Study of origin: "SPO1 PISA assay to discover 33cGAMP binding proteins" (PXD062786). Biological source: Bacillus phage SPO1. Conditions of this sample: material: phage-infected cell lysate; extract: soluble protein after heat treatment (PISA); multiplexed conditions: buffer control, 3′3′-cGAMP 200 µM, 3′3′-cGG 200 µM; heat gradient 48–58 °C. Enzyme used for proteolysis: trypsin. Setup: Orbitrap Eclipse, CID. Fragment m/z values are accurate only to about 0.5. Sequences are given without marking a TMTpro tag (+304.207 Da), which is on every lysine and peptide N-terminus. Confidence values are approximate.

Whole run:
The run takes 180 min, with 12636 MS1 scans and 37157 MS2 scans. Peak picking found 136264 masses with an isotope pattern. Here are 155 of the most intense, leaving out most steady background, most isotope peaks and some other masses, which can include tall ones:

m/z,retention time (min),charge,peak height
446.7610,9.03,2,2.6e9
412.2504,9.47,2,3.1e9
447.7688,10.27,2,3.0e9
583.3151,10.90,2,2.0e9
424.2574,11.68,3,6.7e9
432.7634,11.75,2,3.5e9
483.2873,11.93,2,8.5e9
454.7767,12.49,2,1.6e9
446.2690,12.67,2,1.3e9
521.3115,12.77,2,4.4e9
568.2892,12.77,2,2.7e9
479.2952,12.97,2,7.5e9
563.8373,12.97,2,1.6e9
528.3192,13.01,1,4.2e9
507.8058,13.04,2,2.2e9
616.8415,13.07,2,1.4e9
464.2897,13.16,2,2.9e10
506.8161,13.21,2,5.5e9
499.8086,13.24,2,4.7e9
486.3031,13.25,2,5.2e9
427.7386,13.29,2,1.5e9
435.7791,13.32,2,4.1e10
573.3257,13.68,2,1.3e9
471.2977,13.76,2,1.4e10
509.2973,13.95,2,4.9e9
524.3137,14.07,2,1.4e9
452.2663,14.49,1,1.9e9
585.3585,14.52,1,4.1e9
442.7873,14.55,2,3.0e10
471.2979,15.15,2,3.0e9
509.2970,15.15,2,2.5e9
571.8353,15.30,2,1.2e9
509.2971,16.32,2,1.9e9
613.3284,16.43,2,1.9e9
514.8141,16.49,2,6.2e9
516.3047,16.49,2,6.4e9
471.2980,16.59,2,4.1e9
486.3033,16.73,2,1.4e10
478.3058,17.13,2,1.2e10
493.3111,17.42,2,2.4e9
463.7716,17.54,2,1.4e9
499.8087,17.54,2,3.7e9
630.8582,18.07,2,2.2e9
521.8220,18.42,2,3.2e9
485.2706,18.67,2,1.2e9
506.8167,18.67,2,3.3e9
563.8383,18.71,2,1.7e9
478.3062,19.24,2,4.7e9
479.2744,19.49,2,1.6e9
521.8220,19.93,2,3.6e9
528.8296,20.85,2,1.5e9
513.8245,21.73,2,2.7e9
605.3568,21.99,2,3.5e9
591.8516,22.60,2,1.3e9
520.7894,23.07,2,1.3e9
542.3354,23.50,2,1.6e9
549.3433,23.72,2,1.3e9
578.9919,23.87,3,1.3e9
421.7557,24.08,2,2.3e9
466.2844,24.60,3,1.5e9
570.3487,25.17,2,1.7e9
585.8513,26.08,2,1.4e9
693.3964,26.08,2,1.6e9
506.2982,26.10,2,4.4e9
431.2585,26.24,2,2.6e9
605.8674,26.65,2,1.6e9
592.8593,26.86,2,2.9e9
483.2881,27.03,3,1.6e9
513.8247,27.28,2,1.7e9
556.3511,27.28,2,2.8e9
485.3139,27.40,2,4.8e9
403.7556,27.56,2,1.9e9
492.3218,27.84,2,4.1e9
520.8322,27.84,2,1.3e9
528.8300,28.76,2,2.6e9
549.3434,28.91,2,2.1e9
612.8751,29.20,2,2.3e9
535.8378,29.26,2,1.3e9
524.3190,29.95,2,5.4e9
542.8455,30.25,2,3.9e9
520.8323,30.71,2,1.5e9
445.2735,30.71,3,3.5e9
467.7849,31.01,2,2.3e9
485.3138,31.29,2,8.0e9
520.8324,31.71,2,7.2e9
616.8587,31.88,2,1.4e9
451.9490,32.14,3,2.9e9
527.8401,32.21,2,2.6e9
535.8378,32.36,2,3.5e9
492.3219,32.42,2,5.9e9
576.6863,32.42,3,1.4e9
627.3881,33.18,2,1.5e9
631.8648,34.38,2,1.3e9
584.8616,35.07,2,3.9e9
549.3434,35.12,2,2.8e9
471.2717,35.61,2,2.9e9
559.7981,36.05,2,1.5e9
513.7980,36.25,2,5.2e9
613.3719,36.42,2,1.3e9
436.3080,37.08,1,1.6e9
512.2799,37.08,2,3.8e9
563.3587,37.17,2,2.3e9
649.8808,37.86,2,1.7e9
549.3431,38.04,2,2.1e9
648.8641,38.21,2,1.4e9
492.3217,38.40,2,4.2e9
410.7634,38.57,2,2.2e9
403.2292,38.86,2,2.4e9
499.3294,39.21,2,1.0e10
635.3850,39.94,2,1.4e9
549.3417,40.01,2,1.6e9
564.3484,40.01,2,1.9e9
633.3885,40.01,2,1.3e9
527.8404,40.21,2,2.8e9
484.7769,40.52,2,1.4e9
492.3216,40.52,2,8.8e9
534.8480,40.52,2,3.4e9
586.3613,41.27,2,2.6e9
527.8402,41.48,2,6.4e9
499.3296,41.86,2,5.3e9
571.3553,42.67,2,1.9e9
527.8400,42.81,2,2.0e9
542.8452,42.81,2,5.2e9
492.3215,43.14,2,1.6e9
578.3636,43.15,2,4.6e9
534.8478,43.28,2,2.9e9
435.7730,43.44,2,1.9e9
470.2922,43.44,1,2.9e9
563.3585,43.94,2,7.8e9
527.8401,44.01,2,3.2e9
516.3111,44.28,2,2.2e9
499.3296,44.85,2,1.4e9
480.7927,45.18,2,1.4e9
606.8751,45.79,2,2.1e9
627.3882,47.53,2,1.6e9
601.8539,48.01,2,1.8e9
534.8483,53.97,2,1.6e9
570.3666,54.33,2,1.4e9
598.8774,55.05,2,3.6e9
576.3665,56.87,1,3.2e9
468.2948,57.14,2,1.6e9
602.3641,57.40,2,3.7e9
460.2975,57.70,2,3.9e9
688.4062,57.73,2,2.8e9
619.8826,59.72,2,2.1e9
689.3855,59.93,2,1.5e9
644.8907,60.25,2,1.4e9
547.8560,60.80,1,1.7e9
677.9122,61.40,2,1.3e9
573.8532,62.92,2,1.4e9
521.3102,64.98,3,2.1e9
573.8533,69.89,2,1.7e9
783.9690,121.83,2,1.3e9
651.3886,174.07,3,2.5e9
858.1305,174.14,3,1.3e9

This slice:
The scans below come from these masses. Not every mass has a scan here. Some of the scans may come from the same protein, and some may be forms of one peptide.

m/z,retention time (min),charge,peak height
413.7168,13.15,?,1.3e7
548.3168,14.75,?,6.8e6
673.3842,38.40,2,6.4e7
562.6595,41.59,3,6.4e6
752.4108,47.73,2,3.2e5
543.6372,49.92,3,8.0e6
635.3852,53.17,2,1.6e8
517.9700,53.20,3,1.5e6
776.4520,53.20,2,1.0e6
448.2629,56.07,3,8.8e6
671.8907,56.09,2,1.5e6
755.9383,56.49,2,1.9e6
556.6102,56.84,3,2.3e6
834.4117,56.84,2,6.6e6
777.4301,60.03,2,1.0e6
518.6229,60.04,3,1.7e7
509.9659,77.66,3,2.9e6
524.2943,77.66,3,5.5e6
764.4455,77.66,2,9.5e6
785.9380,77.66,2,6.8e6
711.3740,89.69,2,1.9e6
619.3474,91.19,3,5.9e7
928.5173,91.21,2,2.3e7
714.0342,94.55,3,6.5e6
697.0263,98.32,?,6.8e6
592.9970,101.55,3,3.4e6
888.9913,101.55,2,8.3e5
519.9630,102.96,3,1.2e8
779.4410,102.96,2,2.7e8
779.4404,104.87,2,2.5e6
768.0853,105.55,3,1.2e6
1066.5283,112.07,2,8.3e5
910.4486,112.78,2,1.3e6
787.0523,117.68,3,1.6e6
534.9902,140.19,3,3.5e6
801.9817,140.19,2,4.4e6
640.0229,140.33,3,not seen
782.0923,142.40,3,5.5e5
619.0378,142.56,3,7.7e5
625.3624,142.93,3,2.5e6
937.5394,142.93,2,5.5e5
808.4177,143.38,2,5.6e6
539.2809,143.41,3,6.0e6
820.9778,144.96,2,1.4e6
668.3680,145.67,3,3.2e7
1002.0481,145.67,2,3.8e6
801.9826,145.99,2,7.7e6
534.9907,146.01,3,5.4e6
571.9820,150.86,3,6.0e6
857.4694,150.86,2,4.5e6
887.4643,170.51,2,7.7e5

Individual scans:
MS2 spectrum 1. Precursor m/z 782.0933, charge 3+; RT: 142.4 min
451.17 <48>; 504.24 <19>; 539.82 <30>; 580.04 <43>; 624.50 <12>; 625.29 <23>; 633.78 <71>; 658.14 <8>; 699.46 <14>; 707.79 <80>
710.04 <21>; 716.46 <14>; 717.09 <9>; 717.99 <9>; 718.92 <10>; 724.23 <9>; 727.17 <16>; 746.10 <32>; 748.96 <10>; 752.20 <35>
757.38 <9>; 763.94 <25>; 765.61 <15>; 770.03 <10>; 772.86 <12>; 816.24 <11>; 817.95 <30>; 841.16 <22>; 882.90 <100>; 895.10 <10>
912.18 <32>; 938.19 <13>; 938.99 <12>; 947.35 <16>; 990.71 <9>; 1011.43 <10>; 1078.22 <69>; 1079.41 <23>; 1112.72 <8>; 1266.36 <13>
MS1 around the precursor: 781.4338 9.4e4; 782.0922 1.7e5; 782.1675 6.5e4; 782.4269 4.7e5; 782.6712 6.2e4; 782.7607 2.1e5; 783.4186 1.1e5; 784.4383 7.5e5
Matched peaks: y1 451.17, y2 580.04, y3 727.17, y4 841.16, y5 912.18, y6 1011.43, y9 1266.36, y9²⁺ 633.78, y13²⁺ 817.95, b3 710.04, b7 1078.22, b11²⁺ 716.46, b12²⁺ 752.20, b14²⁺ 882.90, b15²⁺ 947.35, b10-H2O²⁺ 658.14, b11-H2O²⁺ 707.79, b15-H2O²⁺ 938.19, b7 13C 1079.41
Leading candidate: ELYPEAAPGTVANFEK (0.99)

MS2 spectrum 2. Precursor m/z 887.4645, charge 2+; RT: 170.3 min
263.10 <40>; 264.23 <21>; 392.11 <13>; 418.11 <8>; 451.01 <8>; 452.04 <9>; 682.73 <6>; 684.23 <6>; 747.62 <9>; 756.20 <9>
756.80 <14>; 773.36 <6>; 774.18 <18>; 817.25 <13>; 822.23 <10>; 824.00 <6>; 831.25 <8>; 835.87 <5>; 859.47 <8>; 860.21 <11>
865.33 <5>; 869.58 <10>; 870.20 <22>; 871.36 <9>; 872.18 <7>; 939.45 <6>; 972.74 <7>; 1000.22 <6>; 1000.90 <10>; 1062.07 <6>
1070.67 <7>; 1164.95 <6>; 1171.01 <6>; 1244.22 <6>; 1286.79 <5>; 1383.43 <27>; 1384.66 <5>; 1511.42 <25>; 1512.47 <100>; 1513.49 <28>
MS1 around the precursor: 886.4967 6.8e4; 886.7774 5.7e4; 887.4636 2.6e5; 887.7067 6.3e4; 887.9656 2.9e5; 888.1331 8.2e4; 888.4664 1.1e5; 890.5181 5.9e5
Matched peaks: y2 263.10, y3 392.11, y9 1000.22, b5 774.18, b6 831.25, b12 1511.42, y7-H2O 824.00, b5-H2O 756.20
Leading candidate: GVLTVGTEGTYEPF (0.70)

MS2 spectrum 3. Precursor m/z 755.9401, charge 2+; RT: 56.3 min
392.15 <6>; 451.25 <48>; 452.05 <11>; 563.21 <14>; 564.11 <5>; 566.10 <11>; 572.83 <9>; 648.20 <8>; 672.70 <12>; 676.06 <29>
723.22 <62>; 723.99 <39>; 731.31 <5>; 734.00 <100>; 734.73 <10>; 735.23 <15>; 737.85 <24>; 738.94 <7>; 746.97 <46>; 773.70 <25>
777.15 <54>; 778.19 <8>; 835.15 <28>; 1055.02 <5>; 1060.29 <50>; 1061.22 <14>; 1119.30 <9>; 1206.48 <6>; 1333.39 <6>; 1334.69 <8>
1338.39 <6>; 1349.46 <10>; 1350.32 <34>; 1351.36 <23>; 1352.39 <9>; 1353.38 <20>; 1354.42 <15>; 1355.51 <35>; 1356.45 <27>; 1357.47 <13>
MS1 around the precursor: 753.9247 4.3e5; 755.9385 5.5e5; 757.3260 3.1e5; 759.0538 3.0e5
Matched peaks: y1 451.25, y2 566.10, y4 734.00, y5 835.15, y8 1119.30, b1 392.15, b3 563.21, b4 676.06, b5 777.15, b8 1060.29, a4 648.20, p-H2O²⁺ 746.97, y1 13C 452.05, b3 13C 564.11, b5 13C 778.19, b8 13C 1061.22
Leading candidate: SGNLTPADK (0.98)

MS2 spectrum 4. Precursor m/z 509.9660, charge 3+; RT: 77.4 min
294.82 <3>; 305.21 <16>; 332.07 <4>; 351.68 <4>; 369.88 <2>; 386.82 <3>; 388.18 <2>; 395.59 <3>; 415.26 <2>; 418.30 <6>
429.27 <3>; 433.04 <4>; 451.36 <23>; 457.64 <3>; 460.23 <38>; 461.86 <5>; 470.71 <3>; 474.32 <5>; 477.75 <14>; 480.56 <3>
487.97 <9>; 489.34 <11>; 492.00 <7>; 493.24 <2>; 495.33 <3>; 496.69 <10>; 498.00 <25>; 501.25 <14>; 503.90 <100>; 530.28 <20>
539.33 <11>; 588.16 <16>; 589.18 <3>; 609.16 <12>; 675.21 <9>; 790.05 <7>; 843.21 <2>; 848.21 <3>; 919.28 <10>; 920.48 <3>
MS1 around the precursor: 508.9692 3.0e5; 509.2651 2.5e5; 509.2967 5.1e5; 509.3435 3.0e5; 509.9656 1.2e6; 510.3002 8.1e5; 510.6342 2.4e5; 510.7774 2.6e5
Matched peaks: y3 609.16, y3²⁺ 305.21, y6²⁺ 470.71, b2 489.34, b3 588.16, b4 675.21, b5²⁺ 395.59, b6 919.28, b6²⁺ 460.23, b8²⁺ 539.33, y1-H2O 433.04, b8-H2O²⁺ 530.28, y1 or b6-H2O²⁺ 451.36, p-H2O³⁺ 503.90, b3 13C 589.18, b6 13C 920.48
Leading candidate: LAVSDETGK (0.99)

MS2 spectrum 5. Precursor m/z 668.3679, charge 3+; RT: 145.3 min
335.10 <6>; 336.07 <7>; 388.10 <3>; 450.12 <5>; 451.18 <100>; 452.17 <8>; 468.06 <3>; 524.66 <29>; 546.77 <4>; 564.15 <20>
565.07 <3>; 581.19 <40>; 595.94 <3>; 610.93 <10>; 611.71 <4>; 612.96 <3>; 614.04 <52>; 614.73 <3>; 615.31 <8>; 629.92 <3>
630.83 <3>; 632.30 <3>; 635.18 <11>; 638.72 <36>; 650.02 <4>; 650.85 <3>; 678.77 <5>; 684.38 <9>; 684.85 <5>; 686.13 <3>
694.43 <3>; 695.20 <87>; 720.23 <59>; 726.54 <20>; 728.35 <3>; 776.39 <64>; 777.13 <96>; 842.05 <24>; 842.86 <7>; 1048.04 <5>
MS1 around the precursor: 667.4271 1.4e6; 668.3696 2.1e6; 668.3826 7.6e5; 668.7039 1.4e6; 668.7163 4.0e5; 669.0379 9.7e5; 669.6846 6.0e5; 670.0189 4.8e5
Matched peaks: y1 451.18, y2 614.04, y4 842.05, y9²⁺ 684.85, b3 635.18, b6²⁺ 468.06, b7²⁺ 524.66, b8²⁺ 581.19, b9²⁺ 638.72, b10²⁺ 695.20, b11²⁺ 777.13, b10-H2O²⁺ 686.13, y1 13C 452.17, y4 13C 842.86
Leading candidate: TDNADNLIDLYK (0.90)

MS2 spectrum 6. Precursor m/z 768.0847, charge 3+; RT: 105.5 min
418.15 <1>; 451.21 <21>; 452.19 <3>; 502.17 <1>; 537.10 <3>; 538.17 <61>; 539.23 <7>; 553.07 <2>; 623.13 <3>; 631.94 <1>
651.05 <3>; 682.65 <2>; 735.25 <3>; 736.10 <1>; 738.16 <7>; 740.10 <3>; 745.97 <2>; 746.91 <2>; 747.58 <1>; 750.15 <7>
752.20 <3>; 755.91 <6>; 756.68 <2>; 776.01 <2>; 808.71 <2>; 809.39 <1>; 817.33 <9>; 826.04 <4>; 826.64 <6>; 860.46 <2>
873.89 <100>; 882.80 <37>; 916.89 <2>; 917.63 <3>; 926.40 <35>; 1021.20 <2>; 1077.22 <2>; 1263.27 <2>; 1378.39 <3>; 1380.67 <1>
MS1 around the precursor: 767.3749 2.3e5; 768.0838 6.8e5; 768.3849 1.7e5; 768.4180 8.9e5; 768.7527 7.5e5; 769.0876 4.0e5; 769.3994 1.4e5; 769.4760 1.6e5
Matched peaks: y1 451.21, y2 538.17, y3 651.05, y4 752.20, b2 553.07, b9 1263.27, b10²⁺ 682.65, b14²⁺ 882.80, b15²⁺ 926.40, y4-NH3 735.25, b9-H2O²⁺ 623.13, b11-H2O²⁺ 738.16, b13-H2O²⁺ 817.33, b14-H2O²⁺ 873.89, a4 750.15, y1 13C 452.19, y2 13C 539.23, y4-NH3 13C 736.10
Leading candidate: TM(ox)PQLGESVTEGTISK (0.99)

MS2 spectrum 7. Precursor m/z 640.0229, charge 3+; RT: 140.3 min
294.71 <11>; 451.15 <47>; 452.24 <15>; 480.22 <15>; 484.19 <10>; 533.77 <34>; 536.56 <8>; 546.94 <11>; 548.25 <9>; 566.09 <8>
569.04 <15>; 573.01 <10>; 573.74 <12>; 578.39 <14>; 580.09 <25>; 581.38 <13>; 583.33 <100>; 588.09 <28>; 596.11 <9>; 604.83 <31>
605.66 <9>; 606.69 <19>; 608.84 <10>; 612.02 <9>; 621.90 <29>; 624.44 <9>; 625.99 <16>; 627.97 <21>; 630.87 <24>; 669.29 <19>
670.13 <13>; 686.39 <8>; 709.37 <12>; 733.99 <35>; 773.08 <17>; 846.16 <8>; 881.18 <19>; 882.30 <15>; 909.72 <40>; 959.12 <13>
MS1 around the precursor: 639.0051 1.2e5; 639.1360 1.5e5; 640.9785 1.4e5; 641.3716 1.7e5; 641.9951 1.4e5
Matched peaks: y1 451.15, y2 588.09, y4 846.16, y6²⁺ 573.01, y8²⁺ 686.39, b2 546.94, b4 773.08, b6²⁺ 536.56, b9²⁺ 733.99, b3-H2O 625.99, y5²⁺ or b5²⁺ 480.22, b5 or y5 959.12, y1 13C 452.24
Leading candidate: ELPEWIEEHK (0.99)

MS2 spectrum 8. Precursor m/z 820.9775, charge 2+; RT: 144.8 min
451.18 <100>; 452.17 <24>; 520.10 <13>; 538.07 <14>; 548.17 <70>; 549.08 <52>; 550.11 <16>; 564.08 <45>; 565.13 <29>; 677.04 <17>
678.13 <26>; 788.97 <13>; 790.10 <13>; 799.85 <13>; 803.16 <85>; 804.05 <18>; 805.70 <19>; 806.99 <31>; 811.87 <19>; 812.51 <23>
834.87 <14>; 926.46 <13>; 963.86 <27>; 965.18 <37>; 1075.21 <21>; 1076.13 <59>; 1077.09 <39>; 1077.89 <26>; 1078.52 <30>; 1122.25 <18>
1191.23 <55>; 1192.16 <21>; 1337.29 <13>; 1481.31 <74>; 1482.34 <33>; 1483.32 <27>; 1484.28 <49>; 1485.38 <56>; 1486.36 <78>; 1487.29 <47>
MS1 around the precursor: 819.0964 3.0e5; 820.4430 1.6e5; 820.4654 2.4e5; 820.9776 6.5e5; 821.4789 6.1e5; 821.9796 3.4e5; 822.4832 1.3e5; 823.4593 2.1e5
Matched peaks: y1 451.18, y2 564.08, b2 520.10, a3 678.13, p-H2O²⁺ 811.87, y1 13C 452.17
Leading candidate: SQWEEILK (0.60)

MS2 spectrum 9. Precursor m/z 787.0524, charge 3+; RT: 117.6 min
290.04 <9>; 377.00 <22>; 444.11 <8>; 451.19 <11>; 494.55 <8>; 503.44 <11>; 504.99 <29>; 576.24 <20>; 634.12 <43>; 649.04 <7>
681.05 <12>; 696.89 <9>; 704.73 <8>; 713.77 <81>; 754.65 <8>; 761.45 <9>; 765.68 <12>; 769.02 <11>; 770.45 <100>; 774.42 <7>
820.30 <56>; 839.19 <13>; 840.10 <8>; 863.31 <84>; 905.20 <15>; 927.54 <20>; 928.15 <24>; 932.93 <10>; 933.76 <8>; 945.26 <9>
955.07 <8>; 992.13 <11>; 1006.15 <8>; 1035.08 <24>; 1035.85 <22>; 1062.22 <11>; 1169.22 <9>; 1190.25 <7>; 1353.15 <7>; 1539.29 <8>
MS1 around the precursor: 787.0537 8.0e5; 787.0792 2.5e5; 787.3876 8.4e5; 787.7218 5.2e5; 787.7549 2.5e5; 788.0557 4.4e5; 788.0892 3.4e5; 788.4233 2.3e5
Matched peaks: y2 290.04, y3 377.00, y4 504.99, y5 634.12, y6 820.30, y8 1062.22, y9 1190.25, b6 905.20, b7 1006.15, b8 1169.22, b9²⁺ 649.04, b10²⁺ 713.77, b11²⁺ 770.45, b12²⁺ 863.31, b13²⁺ 928.15, b14²⁺ 992.13, b15²⁺ 1035.08, b8-H2O²⁺ 576.24, b10-H2O²⁺ 704.73, b11-H2O²⁺ 761.45
Leading candidate: SQGQSLTYQELWEQSDR (0.99)

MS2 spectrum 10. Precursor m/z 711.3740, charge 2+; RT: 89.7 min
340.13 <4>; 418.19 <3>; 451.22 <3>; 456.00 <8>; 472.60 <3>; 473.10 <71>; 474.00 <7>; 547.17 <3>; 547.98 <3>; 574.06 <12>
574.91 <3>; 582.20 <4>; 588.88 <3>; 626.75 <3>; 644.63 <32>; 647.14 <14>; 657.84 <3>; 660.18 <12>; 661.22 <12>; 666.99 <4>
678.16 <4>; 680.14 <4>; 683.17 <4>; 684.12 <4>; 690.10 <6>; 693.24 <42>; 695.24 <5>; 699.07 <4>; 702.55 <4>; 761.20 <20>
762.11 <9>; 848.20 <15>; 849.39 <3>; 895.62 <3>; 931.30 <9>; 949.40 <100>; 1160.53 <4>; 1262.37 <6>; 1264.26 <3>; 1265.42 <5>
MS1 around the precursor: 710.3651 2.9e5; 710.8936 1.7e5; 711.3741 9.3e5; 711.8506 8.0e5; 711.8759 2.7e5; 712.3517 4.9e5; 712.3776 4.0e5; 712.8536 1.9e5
Matched peaks: y4 473.10, y5 574.06, y6 661.22, b1 418.19, b2 547.17, b3 660.18, b4 761.20, b5 848.20, b6 949.40, b8 1160.53, y4-NH3 456.00, b6-H2O 931.30, y4 13C 474.00, y5 13C 574.91, b5 13C 849.39
Leading candidate: LEITSTPNQD (0.99)

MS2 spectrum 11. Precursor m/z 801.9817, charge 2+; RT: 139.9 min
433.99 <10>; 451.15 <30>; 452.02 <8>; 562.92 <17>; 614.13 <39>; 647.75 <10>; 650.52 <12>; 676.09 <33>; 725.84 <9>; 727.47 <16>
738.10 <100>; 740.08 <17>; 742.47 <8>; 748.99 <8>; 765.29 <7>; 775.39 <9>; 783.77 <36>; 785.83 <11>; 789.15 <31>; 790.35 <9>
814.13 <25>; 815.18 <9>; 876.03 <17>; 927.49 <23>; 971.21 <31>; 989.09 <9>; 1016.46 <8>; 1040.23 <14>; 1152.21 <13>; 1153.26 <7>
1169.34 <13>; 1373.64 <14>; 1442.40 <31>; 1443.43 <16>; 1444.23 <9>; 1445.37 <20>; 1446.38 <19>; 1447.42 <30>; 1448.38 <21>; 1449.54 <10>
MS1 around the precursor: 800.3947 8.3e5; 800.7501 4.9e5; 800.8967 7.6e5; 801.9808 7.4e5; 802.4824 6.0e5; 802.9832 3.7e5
Matched peaks: y1 451.15, y2 614.13, y4 814.13, y5 927.49, y6 1040.23, y7 1169.34, b1 433.99, b2 562.92, b3 676.09, b4 789.15, b5 876.03, b6 989.09, b7 1152.21, b6-H2O 971.21, y1 13C 452.02, y4 13C 815.18, b7 13C 1153.26
Leading candidate: EELISIYK (0.99)

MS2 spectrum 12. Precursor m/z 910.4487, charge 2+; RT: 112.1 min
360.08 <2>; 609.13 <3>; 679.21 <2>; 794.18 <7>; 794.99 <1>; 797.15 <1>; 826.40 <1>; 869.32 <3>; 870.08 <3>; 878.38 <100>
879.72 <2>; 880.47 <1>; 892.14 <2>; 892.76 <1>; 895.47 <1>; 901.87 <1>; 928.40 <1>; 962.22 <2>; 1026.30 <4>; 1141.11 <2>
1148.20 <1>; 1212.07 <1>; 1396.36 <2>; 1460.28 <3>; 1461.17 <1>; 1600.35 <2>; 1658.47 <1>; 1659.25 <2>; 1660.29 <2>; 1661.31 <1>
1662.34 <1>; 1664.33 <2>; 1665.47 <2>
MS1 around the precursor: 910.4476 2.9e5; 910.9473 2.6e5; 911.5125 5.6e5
Matched peaks: y3 360.08, y8 1026.30, b4 794.18, b4 13C 794.99
Leading candidate: NFIDM(ox)QYLDANR (0.50)

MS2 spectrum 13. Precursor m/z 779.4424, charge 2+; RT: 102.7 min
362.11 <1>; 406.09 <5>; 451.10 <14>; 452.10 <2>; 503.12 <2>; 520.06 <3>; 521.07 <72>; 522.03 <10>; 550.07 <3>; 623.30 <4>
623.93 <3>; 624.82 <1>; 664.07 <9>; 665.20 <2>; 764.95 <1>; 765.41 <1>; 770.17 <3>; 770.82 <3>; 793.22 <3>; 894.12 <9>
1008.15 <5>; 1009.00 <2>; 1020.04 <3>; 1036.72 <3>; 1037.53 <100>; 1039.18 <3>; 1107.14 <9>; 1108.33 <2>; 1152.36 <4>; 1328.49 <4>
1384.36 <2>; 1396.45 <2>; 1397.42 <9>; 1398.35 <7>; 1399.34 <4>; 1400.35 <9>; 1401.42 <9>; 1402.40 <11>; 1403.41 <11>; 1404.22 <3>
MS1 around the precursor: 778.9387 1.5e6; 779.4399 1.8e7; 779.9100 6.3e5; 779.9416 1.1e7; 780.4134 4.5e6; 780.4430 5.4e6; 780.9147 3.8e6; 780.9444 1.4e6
Matched peaks: y1 451.10, y2 550.07, y3 664.07, y4 793.22, y6 1037.53, y7 1152.36, b1 406.09, b2 521.07, b5 894.12, b6 1008.15, b7 1107.14, b2-H2O 503.12, p-H2O²⁺ 770.17, y1 13C 452.10, b2 13C 522.03, y3 13C 665.20, b6 13C 1009.00, b7 13C 1108.33
Leading candidate: TDPFENVK (0.99)

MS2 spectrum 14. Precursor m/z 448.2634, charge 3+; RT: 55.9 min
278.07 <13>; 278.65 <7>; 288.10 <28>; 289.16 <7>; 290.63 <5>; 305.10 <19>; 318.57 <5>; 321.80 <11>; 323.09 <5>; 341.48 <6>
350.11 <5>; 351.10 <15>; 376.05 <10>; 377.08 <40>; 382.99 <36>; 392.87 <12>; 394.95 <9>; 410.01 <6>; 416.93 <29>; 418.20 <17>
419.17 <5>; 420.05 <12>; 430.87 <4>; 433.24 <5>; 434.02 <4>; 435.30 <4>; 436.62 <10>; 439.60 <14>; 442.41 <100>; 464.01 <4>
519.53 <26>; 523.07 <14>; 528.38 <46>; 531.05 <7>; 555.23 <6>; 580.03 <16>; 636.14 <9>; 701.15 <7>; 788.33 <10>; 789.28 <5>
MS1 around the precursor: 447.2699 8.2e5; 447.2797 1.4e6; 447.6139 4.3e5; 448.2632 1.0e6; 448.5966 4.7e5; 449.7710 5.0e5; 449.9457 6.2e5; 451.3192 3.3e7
Matched peaks: y2 288.10, y6²⁺ 351.10, y7 788.33, y7²⁺ 394.95, b1 418.20, b2 555.23, b2²⁺ 278.07, b3²⁺ 321.80, b4²⁺ 350.11, b7²⁺ 528.38, p-H2O³⁺ 442.41, b1 13C 419.17, y7 13C 789.28
Leading candidate: LHSGLNEIR (0.99)

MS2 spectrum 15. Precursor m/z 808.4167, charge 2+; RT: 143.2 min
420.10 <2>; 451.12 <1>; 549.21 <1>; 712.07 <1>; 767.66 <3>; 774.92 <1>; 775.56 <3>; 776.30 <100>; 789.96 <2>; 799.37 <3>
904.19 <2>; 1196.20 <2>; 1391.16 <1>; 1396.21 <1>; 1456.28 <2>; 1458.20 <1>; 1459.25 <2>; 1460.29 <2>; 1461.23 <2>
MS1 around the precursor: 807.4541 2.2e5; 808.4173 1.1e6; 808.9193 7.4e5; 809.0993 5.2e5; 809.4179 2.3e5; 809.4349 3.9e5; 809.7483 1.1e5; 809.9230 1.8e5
Matched peaks: b1 420.10, b4 775.56, p-H2O²⁺ 799.37
Leading candidate: DEILEM(ox)YLNR (0.90)

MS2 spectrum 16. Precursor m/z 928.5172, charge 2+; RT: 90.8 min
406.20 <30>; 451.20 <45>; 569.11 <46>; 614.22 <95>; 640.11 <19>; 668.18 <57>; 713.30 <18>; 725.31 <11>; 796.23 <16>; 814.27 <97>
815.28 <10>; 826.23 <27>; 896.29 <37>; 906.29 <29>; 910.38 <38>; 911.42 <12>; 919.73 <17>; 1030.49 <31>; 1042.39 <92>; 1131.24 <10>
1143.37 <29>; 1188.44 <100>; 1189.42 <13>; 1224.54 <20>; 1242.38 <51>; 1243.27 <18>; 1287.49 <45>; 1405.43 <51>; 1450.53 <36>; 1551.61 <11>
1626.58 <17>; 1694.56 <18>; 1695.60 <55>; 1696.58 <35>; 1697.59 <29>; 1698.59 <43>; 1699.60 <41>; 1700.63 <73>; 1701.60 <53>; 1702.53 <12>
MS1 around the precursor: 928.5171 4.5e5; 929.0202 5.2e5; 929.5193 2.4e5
Matched peaks: y1 451.20, y2 614.22, y3 713.30, y4 814.27, y6 1030.49, y7 1131.24, y8 1188.44, y9 1287.49, y10 1450.53, b1 406.20, b2 569.11, b3 668.18, b4 725.31, b5 826.23, b7 1042.39, b8 1143.37, b9 1242.38, b10 1405.43, y4-H2O 796.23, b9-H2O 1224.54, a3 640.11, y4 13C 815.28, y8 13C 1189.42, b9 13C 1243.27
Leading candidate: TYVGTTDTVYK (0.99)

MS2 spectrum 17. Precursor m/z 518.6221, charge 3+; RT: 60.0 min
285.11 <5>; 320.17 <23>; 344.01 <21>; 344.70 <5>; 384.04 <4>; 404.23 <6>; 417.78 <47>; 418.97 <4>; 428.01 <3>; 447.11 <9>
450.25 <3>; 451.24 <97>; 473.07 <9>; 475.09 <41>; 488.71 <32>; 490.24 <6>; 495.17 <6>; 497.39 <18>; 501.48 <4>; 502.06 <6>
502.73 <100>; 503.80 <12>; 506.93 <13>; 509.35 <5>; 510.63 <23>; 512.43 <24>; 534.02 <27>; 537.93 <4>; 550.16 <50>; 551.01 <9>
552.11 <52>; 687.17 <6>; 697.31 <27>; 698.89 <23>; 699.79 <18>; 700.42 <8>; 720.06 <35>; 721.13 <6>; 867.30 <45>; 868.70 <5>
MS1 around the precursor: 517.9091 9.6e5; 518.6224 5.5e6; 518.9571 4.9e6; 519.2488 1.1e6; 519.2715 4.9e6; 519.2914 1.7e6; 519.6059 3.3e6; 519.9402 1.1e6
Matched peaks: y1 451.24, y2 550.16, y3 687.17, y3²⁺ 344.01, y4²⁺ 417.78, y6²⁺ 510.63, b2 534.02, b4 720.06, b5 867.30, b6²⁺ 502.73, b7²⁺ 552.11, y5-H2O²⁺ 473.07, p-H2O³⁺ 512.43, y2 13C 551.01, b4 13C 721.13
Leading candidate: NDGEFHVK (0.99)

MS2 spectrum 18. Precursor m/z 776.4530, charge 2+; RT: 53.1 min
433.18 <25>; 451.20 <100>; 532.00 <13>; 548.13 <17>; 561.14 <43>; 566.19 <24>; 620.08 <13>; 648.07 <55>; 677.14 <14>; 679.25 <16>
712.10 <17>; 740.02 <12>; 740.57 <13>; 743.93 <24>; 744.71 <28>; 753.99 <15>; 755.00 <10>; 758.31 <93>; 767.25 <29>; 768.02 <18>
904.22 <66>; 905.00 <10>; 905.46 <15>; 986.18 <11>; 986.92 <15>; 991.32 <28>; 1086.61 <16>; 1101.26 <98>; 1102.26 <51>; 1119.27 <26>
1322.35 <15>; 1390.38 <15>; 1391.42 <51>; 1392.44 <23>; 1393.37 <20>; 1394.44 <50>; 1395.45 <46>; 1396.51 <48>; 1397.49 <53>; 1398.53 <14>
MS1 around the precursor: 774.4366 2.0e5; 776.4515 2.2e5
Matched peaks: y1 451.20, y2 566.19, y3 679.25, y5 904.22, y6 991.32, y7 1119.27, b1 433.18, b2 561.14, b3 648.07, b6 986.18, b7 1101.26, y2-H2O 548.13, a3 620.08, p-H2O²⁺ 767.25, b7 13C 1102.26
Leading candidate: QQSPQLDK (0.99)

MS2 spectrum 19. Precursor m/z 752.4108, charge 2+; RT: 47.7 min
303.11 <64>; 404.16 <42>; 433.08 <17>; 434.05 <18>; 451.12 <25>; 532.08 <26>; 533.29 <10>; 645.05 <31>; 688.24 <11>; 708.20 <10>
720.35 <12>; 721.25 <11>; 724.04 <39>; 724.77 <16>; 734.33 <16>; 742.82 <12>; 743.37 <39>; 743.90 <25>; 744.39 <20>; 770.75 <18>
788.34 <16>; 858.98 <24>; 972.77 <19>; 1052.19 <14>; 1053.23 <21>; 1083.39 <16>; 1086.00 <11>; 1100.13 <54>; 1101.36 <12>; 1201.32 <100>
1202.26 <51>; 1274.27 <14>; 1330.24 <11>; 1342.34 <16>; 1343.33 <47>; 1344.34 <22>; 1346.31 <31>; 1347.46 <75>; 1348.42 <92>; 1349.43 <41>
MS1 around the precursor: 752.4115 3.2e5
Matched peaks: y3 303.11, y10 1100.13, b1 404.16, b3 645.05, b8 1201.32, y10-NH3 1083.39, y5 or b2 532.08, p-H2O²⁺ 743.37, b8 13C 1202.26
Leading candidate: VQIVNNNN(deam)GAR (0.95)

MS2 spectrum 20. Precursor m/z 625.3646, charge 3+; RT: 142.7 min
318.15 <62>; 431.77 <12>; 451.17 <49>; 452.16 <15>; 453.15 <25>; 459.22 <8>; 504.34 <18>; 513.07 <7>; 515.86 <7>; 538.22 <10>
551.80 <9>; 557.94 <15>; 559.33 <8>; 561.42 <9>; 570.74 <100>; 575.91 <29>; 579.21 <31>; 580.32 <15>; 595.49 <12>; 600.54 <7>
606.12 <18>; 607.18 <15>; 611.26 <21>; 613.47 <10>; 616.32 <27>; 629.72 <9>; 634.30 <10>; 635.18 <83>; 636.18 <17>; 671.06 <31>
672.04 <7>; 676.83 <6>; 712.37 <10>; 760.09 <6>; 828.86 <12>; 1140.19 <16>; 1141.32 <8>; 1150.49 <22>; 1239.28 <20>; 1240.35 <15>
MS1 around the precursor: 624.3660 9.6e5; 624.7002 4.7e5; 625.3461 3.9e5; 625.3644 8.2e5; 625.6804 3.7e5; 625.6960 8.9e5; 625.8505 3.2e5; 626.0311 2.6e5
Matched peaks: y1 451.17, y2 538.22, y3 635.18, y3²⁺ 318.15, b5²⁺ 431.77, b6²⁺ 513.07, b7²⁺ 570.74, b10²⁺ 712.37, b6-H2O²⁺ 504.34, b8-H2O²⁺ 611.26, y1 13C 452.16, y3 13C 636.18
Leading candidate: LTELTYDVPSK (0.98)

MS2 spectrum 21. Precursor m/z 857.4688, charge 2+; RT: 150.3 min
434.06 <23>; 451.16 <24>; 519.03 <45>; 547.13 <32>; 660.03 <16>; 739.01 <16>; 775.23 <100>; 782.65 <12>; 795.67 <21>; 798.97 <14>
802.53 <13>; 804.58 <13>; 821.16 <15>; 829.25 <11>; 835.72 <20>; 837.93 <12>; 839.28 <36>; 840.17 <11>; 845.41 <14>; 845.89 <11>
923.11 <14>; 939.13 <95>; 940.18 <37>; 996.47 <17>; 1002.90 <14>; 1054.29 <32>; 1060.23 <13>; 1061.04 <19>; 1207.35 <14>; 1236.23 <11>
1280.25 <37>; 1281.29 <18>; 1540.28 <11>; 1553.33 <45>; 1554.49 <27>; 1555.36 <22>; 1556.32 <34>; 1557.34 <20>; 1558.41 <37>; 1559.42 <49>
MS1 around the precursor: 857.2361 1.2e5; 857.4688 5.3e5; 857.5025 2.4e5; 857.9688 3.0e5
Matched peaks: y6 739.01, y8 939.13, y9 1054.29, y11 1280.25, b1 434.06, b2 547.13, b3 660.03, b4 775.23, a2 519.03, y8 13C 940.18, y11 13C 1281.29
Leading candidate: ELIDSLSLSYNR (0.98)

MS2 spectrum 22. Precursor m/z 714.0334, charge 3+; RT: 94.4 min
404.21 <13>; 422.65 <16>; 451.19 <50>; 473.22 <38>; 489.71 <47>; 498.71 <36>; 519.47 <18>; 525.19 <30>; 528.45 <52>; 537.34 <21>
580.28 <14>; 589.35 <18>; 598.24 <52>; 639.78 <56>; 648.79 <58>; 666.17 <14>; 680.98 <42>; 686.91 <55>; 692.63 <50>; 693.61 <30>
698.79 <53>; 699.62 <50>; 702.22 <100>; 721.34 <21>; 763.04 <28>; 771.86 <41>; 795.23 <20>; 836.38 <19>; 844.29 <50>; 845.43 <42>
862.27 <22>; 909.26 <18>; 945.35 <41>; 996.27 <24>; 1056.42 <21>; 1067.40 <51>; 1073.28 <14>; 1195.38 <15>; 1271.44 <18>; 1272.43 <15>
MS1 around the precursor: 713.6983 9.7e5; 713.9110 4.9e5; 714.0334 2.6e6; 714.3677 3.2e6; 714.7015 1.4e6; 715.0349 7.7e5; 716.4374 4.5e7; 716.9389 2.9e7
Matched peaks: none
Leading candidate: unknown

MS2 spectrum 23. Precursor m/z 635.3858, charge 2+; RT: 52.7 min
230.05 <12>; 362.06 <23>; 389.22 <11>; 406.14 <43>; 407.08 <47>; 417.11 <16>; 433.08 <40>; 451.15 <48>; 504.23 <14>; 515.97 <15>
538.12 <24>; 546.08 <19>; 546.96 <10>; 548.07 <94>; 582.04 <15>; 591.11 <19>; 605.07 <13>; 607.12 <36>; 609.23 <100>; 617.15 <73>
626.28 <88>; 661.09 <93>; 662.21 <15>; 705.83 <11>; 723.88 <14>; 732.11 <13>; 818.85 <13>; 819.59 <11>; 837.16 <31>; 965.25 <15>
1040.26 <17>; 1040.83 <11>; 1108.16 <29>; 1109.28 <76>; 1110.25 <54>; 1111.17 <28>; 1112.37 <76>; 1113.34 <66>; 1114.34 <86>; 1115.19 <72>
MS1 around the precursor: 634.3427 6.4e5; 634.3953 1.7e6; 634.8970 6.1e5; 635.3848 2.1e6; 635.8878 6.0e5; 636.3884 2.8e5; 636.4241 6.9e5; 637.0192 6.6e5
Matched peaks: y1 451.15, y2 538.12, y3 609.23, y5 837.16, b1 362.06, b2 433.08, b3 546.08, b4 661.09, b5 732.11, y3-H2O 591.11, p-H2O²⁺ 626.28, b4 13C 662.21
Leading candidate: GALDASK (0.99)

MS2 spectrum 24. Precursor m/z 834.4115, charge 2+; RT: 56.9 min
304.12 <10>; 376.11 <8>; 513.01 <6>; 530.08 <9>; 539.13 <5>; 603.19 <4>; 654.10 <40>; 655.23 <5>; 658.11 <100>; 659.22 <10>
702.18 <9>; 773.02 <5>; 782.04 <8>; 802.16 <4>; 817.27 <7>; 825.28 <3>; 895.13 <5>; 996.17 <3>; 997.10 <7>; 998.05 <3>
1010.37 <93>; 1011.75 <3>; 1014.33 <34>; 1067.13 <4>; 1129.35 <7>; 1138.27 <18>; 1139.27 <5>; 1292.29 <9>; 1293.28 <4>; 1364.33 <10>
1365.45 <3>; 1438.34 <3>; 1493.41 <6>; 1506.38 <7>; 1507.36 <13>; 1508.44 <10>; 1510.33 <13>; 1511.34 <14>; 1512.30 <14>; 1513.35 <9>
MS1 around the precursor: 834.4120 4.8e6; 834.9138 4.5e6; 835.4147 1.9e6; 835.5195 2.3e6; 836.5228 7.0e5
Matched peaks: y2 304.12, y4 530.08, y6 658.11, y7 773.02, y9 1014.33, y10 1129.35, y11 1292.29, b1 376.11, b2 539.13, b3 654.10, b4 782.04, b5 895.13, b6 1010.37, b7 1067.13, b8 1138.27, b10 1364.33, b11 1493.41, y4-NH3 513.01, y9-H2O 996.17, p-H2O²⁺ 825.28, b3 13C 655.23, y6 13C 659.22, b8 13C 1139.27, y11 13C 1293.28, b10 13C 1365.45
Leading candidate: AYDQIDGAPEER (0.99)

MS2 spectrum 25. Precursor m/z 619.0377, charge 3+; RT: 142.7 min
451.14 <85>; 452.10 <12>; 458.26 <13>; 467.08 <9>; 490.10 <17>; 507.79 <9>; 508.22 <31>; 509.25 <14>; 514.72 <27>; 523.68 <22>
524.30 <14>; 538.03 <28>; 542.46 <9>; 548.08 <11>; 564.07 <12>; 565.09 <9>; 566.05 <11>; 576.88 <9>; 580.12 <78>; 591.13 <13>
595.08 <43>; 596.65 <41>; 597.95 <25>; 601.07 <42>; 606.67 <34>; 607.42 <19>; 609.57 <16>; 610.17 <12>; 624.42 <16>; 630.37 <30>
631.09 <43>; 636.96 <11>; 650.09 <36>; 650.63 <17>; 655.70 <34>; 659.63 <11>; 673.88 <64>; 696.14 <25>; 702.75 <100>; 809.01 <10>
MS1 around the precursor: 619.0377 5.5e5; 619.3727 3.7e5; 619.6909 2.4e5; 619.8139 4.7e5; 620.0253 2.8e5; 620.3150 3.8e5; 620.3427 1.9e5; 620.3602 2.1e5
Matched peaks: y1 451.14, y2 538.03, y3 595.08, y4 696.14, b6²⁺ 467.08, b7²⁺ 523.68, b8²⁺ 580.12, b9²⁺ 631.09, b11²⁺ 702.75, y1 13C 452.10
Leading candidate: LEVEGTLITGSK (0.90)

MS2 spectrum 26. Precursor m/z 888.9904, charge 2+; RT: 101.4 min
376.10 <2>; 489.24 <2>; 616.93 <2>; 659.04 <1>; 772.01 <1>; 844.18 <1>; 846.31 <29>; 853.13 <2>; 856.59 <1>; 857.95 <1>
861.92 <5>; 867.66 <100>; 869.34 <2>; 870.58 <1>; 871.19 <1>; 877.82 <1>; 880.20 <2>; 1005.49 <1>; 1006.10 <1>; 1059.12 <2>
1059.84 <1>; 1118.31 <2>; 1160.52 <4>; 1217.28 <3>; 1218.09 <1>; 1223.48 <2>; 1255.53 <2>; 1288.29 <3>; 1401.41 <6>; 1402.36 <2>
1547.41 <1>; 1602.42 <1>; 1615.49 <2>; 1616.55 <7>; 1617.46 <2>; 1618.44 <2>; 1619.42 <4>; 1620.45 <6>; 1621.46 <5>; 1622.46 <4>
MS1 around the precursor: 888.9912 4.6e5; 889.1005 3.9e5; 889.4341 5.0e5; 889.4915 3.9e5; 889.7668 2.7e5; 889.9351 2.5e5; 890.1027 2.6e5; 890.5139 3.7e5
Matched peaks: y6 659.04, y11 1160.52, y12 1288.29, y13 1401.41, b1 376.10, b2 489.24, b3 616.93, b8 1118.31, b9 1217.28, b9 13C 1218.09, y13 13C 1402.36
Leading candidate: ALQTSAELVQAGER (0.90)

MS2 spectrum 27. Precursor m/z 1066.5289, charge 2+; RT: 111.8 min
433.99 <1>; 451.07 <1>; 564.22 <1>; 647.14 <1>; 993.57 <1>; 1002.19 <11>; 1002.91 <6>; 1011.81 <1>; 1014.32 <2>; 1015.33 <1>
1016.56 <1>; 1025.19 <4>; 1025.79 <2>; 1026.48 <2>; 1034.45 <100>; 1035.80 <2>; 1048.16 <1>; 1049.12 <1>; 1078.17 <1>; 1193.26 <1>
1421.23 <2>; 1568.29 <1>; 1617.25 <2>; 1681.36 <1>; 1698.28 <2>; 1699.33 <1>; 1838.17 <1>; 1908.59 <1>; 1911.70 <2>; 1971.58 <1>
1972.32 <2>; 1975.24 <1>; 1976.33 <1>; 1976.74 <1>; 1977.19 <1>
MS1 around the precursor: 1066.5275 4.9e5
Matched peaks: b10 1421.23
Leading candidate: EAM(ox)TGEDFGYM(ox)LK (0.90)

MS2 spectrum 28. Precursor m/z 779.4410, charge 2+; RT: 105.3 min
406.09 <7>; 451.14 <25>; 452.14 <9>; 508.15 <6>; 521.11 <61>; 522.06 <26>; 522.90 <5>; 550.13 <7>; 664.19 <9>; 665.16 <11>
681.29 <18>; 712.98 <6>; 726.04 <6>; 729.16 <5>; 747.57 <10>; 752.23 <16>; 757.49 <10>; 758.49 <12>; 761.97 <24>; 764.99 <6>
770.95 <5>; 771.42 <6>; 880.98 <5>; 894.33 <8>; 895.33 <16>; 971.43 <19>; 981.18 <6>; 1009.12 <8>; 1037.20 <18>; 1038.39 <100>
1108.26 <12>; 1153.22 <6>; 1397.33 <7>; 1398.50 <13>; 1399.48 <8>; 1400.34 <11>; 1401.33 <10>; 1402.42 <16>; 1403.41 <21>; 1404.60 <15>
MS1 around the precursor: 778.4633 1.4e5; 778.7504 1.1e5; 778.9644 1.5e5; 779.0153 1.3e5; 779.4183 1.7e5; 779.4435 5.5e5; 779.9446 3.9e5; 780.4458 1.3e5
The same precursor as scan 13, but 3 min later. Shared peaks include that scan's b1, b2, b5, y1, y2 and y3.
Matched peaks: y1 451.14, y2 550.13, y3 664.19, b1 406.09, b2 521.11, b5 894.33, y1 13C 452.14, b2 13C 522.06
Leading candidate: TDPFENVK (0.98)

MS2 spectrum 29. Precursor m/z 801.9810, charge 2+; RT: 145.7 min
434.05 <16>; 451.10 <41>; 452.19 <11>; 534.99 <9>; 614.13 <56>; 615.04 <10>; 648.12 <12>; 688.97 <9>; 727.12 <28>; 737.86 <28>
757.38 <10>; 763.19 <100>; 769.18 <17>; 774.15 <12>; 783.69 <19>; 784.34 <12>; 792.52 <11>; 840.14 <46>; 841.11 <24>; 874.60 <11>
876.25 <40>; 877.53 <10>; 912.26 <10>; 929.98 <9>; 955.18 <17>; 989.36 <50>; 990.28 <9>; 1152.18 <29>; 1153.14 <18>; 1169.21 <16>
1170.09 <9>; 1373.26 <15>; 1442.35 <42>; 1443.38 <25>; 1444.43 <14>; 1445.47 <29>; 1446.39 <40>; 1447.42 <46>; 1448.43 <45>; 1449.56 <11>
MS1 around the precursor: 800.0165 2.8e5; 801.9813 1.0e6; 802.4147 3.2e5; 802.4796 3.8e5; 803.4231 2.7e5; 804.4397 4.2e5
Matched peaks: y1 451.10, y2 614.13, y3 727.12, y4 840.14, b1 434.05, b2 534.99, b3 648.12, b4 763.19, b5 876.25, b6 989.36, y1 13C 452.19, y2 13C 615.04, y4 13C 841.11, b6 13C 990.28
Leading candidate: ETIDLLYK (0.99)

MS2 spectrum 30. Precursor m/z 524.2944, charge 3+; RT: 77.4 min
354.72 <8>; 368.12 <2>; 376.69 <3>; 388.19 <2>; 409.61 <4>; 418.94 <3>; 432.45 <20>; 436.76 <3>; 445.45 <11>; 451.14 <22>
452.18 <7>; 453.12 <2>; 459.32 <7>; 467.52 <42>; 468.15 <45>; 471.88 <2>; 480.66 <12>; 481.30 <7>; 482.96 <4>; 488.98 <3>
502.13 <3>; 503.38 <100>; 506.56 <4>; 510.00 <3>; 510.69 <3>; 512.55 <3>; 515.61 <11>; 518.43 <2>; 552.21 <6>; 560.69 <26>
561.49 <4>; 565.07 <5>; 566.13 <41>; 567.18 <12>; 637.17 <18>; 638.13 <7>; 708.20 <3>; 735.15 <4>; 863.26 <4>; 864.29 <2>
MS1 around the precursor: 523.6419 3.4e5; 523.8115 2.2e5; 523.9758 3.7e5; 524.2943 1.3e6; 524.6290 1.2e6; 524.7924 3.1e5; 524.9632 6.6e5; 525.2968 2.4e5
Matched peaks: y1 451.14, y2 566.13, y3 637.17, y4 708.20, y4²⁺ 354.72, b4 735.15, b4²⁺ 368.12, b5 863.26, b5²⁺ 432.45, b6²⁺ 468.15, b7²⁺ 503.38, b8²⁺ or y8²⁺ 560.69, y2 13C 567.18, y3 13C 638.13, b5 13C 864.29
Leading candidate: FGPEQAADK (0.99)

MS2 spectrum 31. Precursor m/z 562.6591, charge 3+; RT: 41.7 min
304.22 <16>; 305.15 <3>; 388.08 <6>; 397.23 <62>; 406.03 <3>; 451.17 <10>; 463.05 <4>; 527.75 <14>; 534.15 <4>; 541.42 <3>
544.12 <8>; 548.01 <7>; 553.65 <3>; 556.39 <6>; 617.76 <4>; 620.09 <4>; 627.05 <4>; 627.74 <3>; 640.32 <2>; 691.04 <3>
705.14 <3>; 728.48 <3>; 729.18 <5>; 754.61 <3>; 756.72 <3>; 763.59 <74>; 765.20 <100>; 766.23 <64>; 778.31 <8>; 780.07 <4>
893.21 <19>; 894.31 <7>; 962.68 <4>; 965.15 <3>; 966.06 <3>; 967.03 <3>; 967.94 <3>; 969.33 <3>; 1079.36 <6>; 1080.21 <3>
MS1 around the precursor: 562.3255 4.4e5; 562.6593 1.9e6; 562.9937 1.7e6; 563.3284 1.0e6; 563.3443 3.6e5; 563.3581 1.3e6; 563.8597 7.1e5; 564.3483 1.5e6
Matched peaks: y1 451.17, y2²⁺ 304.22, y4²⁺ 397.23, b1 406.03, b3 620.09, b5 778.31, b6 893.21, b8 1079.36, b6 13C 894.31, b8 13C 1080.21
Leading candidate: TTLSADADRK (0.98)

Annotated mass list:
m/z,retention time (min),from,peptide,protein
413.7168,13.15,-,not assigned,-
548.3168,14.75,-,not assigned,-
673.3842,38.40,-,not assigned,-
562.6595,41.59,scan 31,TTLSADADRK,-
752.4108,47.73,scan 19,VQIVNNNN(deam)GAR,-
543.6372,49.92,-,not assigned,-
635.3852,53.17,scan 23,GALDASK,-
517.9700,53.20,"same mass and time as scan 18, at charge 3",QQSPQLDK,-
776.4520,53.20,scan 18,QQSPQLDK,-
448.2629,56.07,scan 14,LHSGLNEIR,Gp8.1 (B6V2P3)
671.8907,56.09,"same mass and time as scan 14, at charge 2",LHSGLNEIR,Gp8.1 (B6V2P3)
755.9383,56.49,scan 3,SGNLTPADK,-
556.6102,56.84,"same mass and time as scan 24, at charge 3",AYDQIDGAPEER,-
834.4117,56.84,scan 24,AYDQIDGAPEER,-
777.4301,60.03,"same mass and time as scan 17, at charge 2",NDGEFHVK,Gp0.11 (B6V2W8)
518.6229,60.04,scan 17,NDGEFHVK,Gp0.11 (B6V2W8)
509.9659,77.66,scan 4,LAVSDETGK,-
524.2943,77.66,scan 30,FGPEQAADK,-
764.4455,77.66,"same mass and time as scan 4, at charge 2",LAVSDETGK,-
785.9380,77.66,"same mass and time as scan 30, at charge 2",FGPEQAADK,-
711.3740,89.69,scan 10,LEITSTPNQD,-
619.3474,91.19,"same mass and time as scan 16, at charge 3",TYVGTTDTVYK,-
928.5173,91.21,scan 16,TYVGTTDTVYK,-
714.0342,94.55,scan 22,not assigned,-
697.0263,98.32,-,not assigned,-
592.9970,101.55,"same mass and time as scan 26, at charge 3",ALQTSAELVQAGER,-
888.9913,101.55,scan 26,ALQTSAELVQAGER,-
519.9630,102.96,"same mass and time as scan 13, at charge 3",TDPFENVK,-
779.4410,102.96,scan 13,TDPFENVK,-
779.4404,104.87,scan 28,TDPFENVK,-
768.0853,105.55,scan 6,TM(ox)PQLGESVTEGTISK,-
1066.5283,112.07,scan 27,EAM(ox)TGEDFGYM(ox)LK,-
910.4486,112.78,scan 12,NFIDM(ox)QYLDANR (only a guess),-
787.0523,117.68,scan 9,SQGQSLTYQELWEQSDR,-
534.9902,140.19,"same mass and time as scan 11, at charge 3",EELISIYK,-
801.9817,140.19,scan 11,EELISIYK,-
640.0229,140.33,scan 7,ELPEWIEEHK,-
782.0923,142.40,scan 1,ELYPEAAPGTVANFEK,-
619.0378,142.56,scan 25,LEVEGTLITGSK,-
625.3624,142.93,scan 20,LTELTYDVPSK,-
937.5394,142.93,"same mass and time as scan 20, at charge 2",LTELTYDVPSK,-
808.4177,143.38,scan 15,DEILEM(ox)YLNR,-
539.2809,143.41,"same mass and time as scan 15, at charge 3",DEILEM(ox)YLNR,-
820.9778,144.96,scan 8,SQWEEILK (uncertain),"Gp8.1 (B6V2P3), if the peptide is right"
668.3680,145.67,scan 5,TDNADNLIDLYK,-
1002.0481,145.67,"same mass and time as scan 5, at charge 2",TDNADNLIDLYK,-
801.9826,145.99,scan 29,ETIDLLYK,Gp0.11 (B6V2W8)
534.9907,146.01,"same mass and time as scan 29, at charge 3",ETIDLLYK,Gp0.11 (B6V2W8)
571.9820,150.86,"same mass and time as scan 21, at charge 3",ELIDSLSLSYNR,-
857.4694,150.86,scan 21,ELIDSLSLSYNR,-
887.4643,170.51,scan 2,GVLTVGTEGTYEPF (uncertain),-

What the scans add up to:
- Scans 17 and 29: 2 peptides of Gp0.11 (0.11, B6V2W8). These scans cover residues 16-23 and 67-74 of its 87 residues.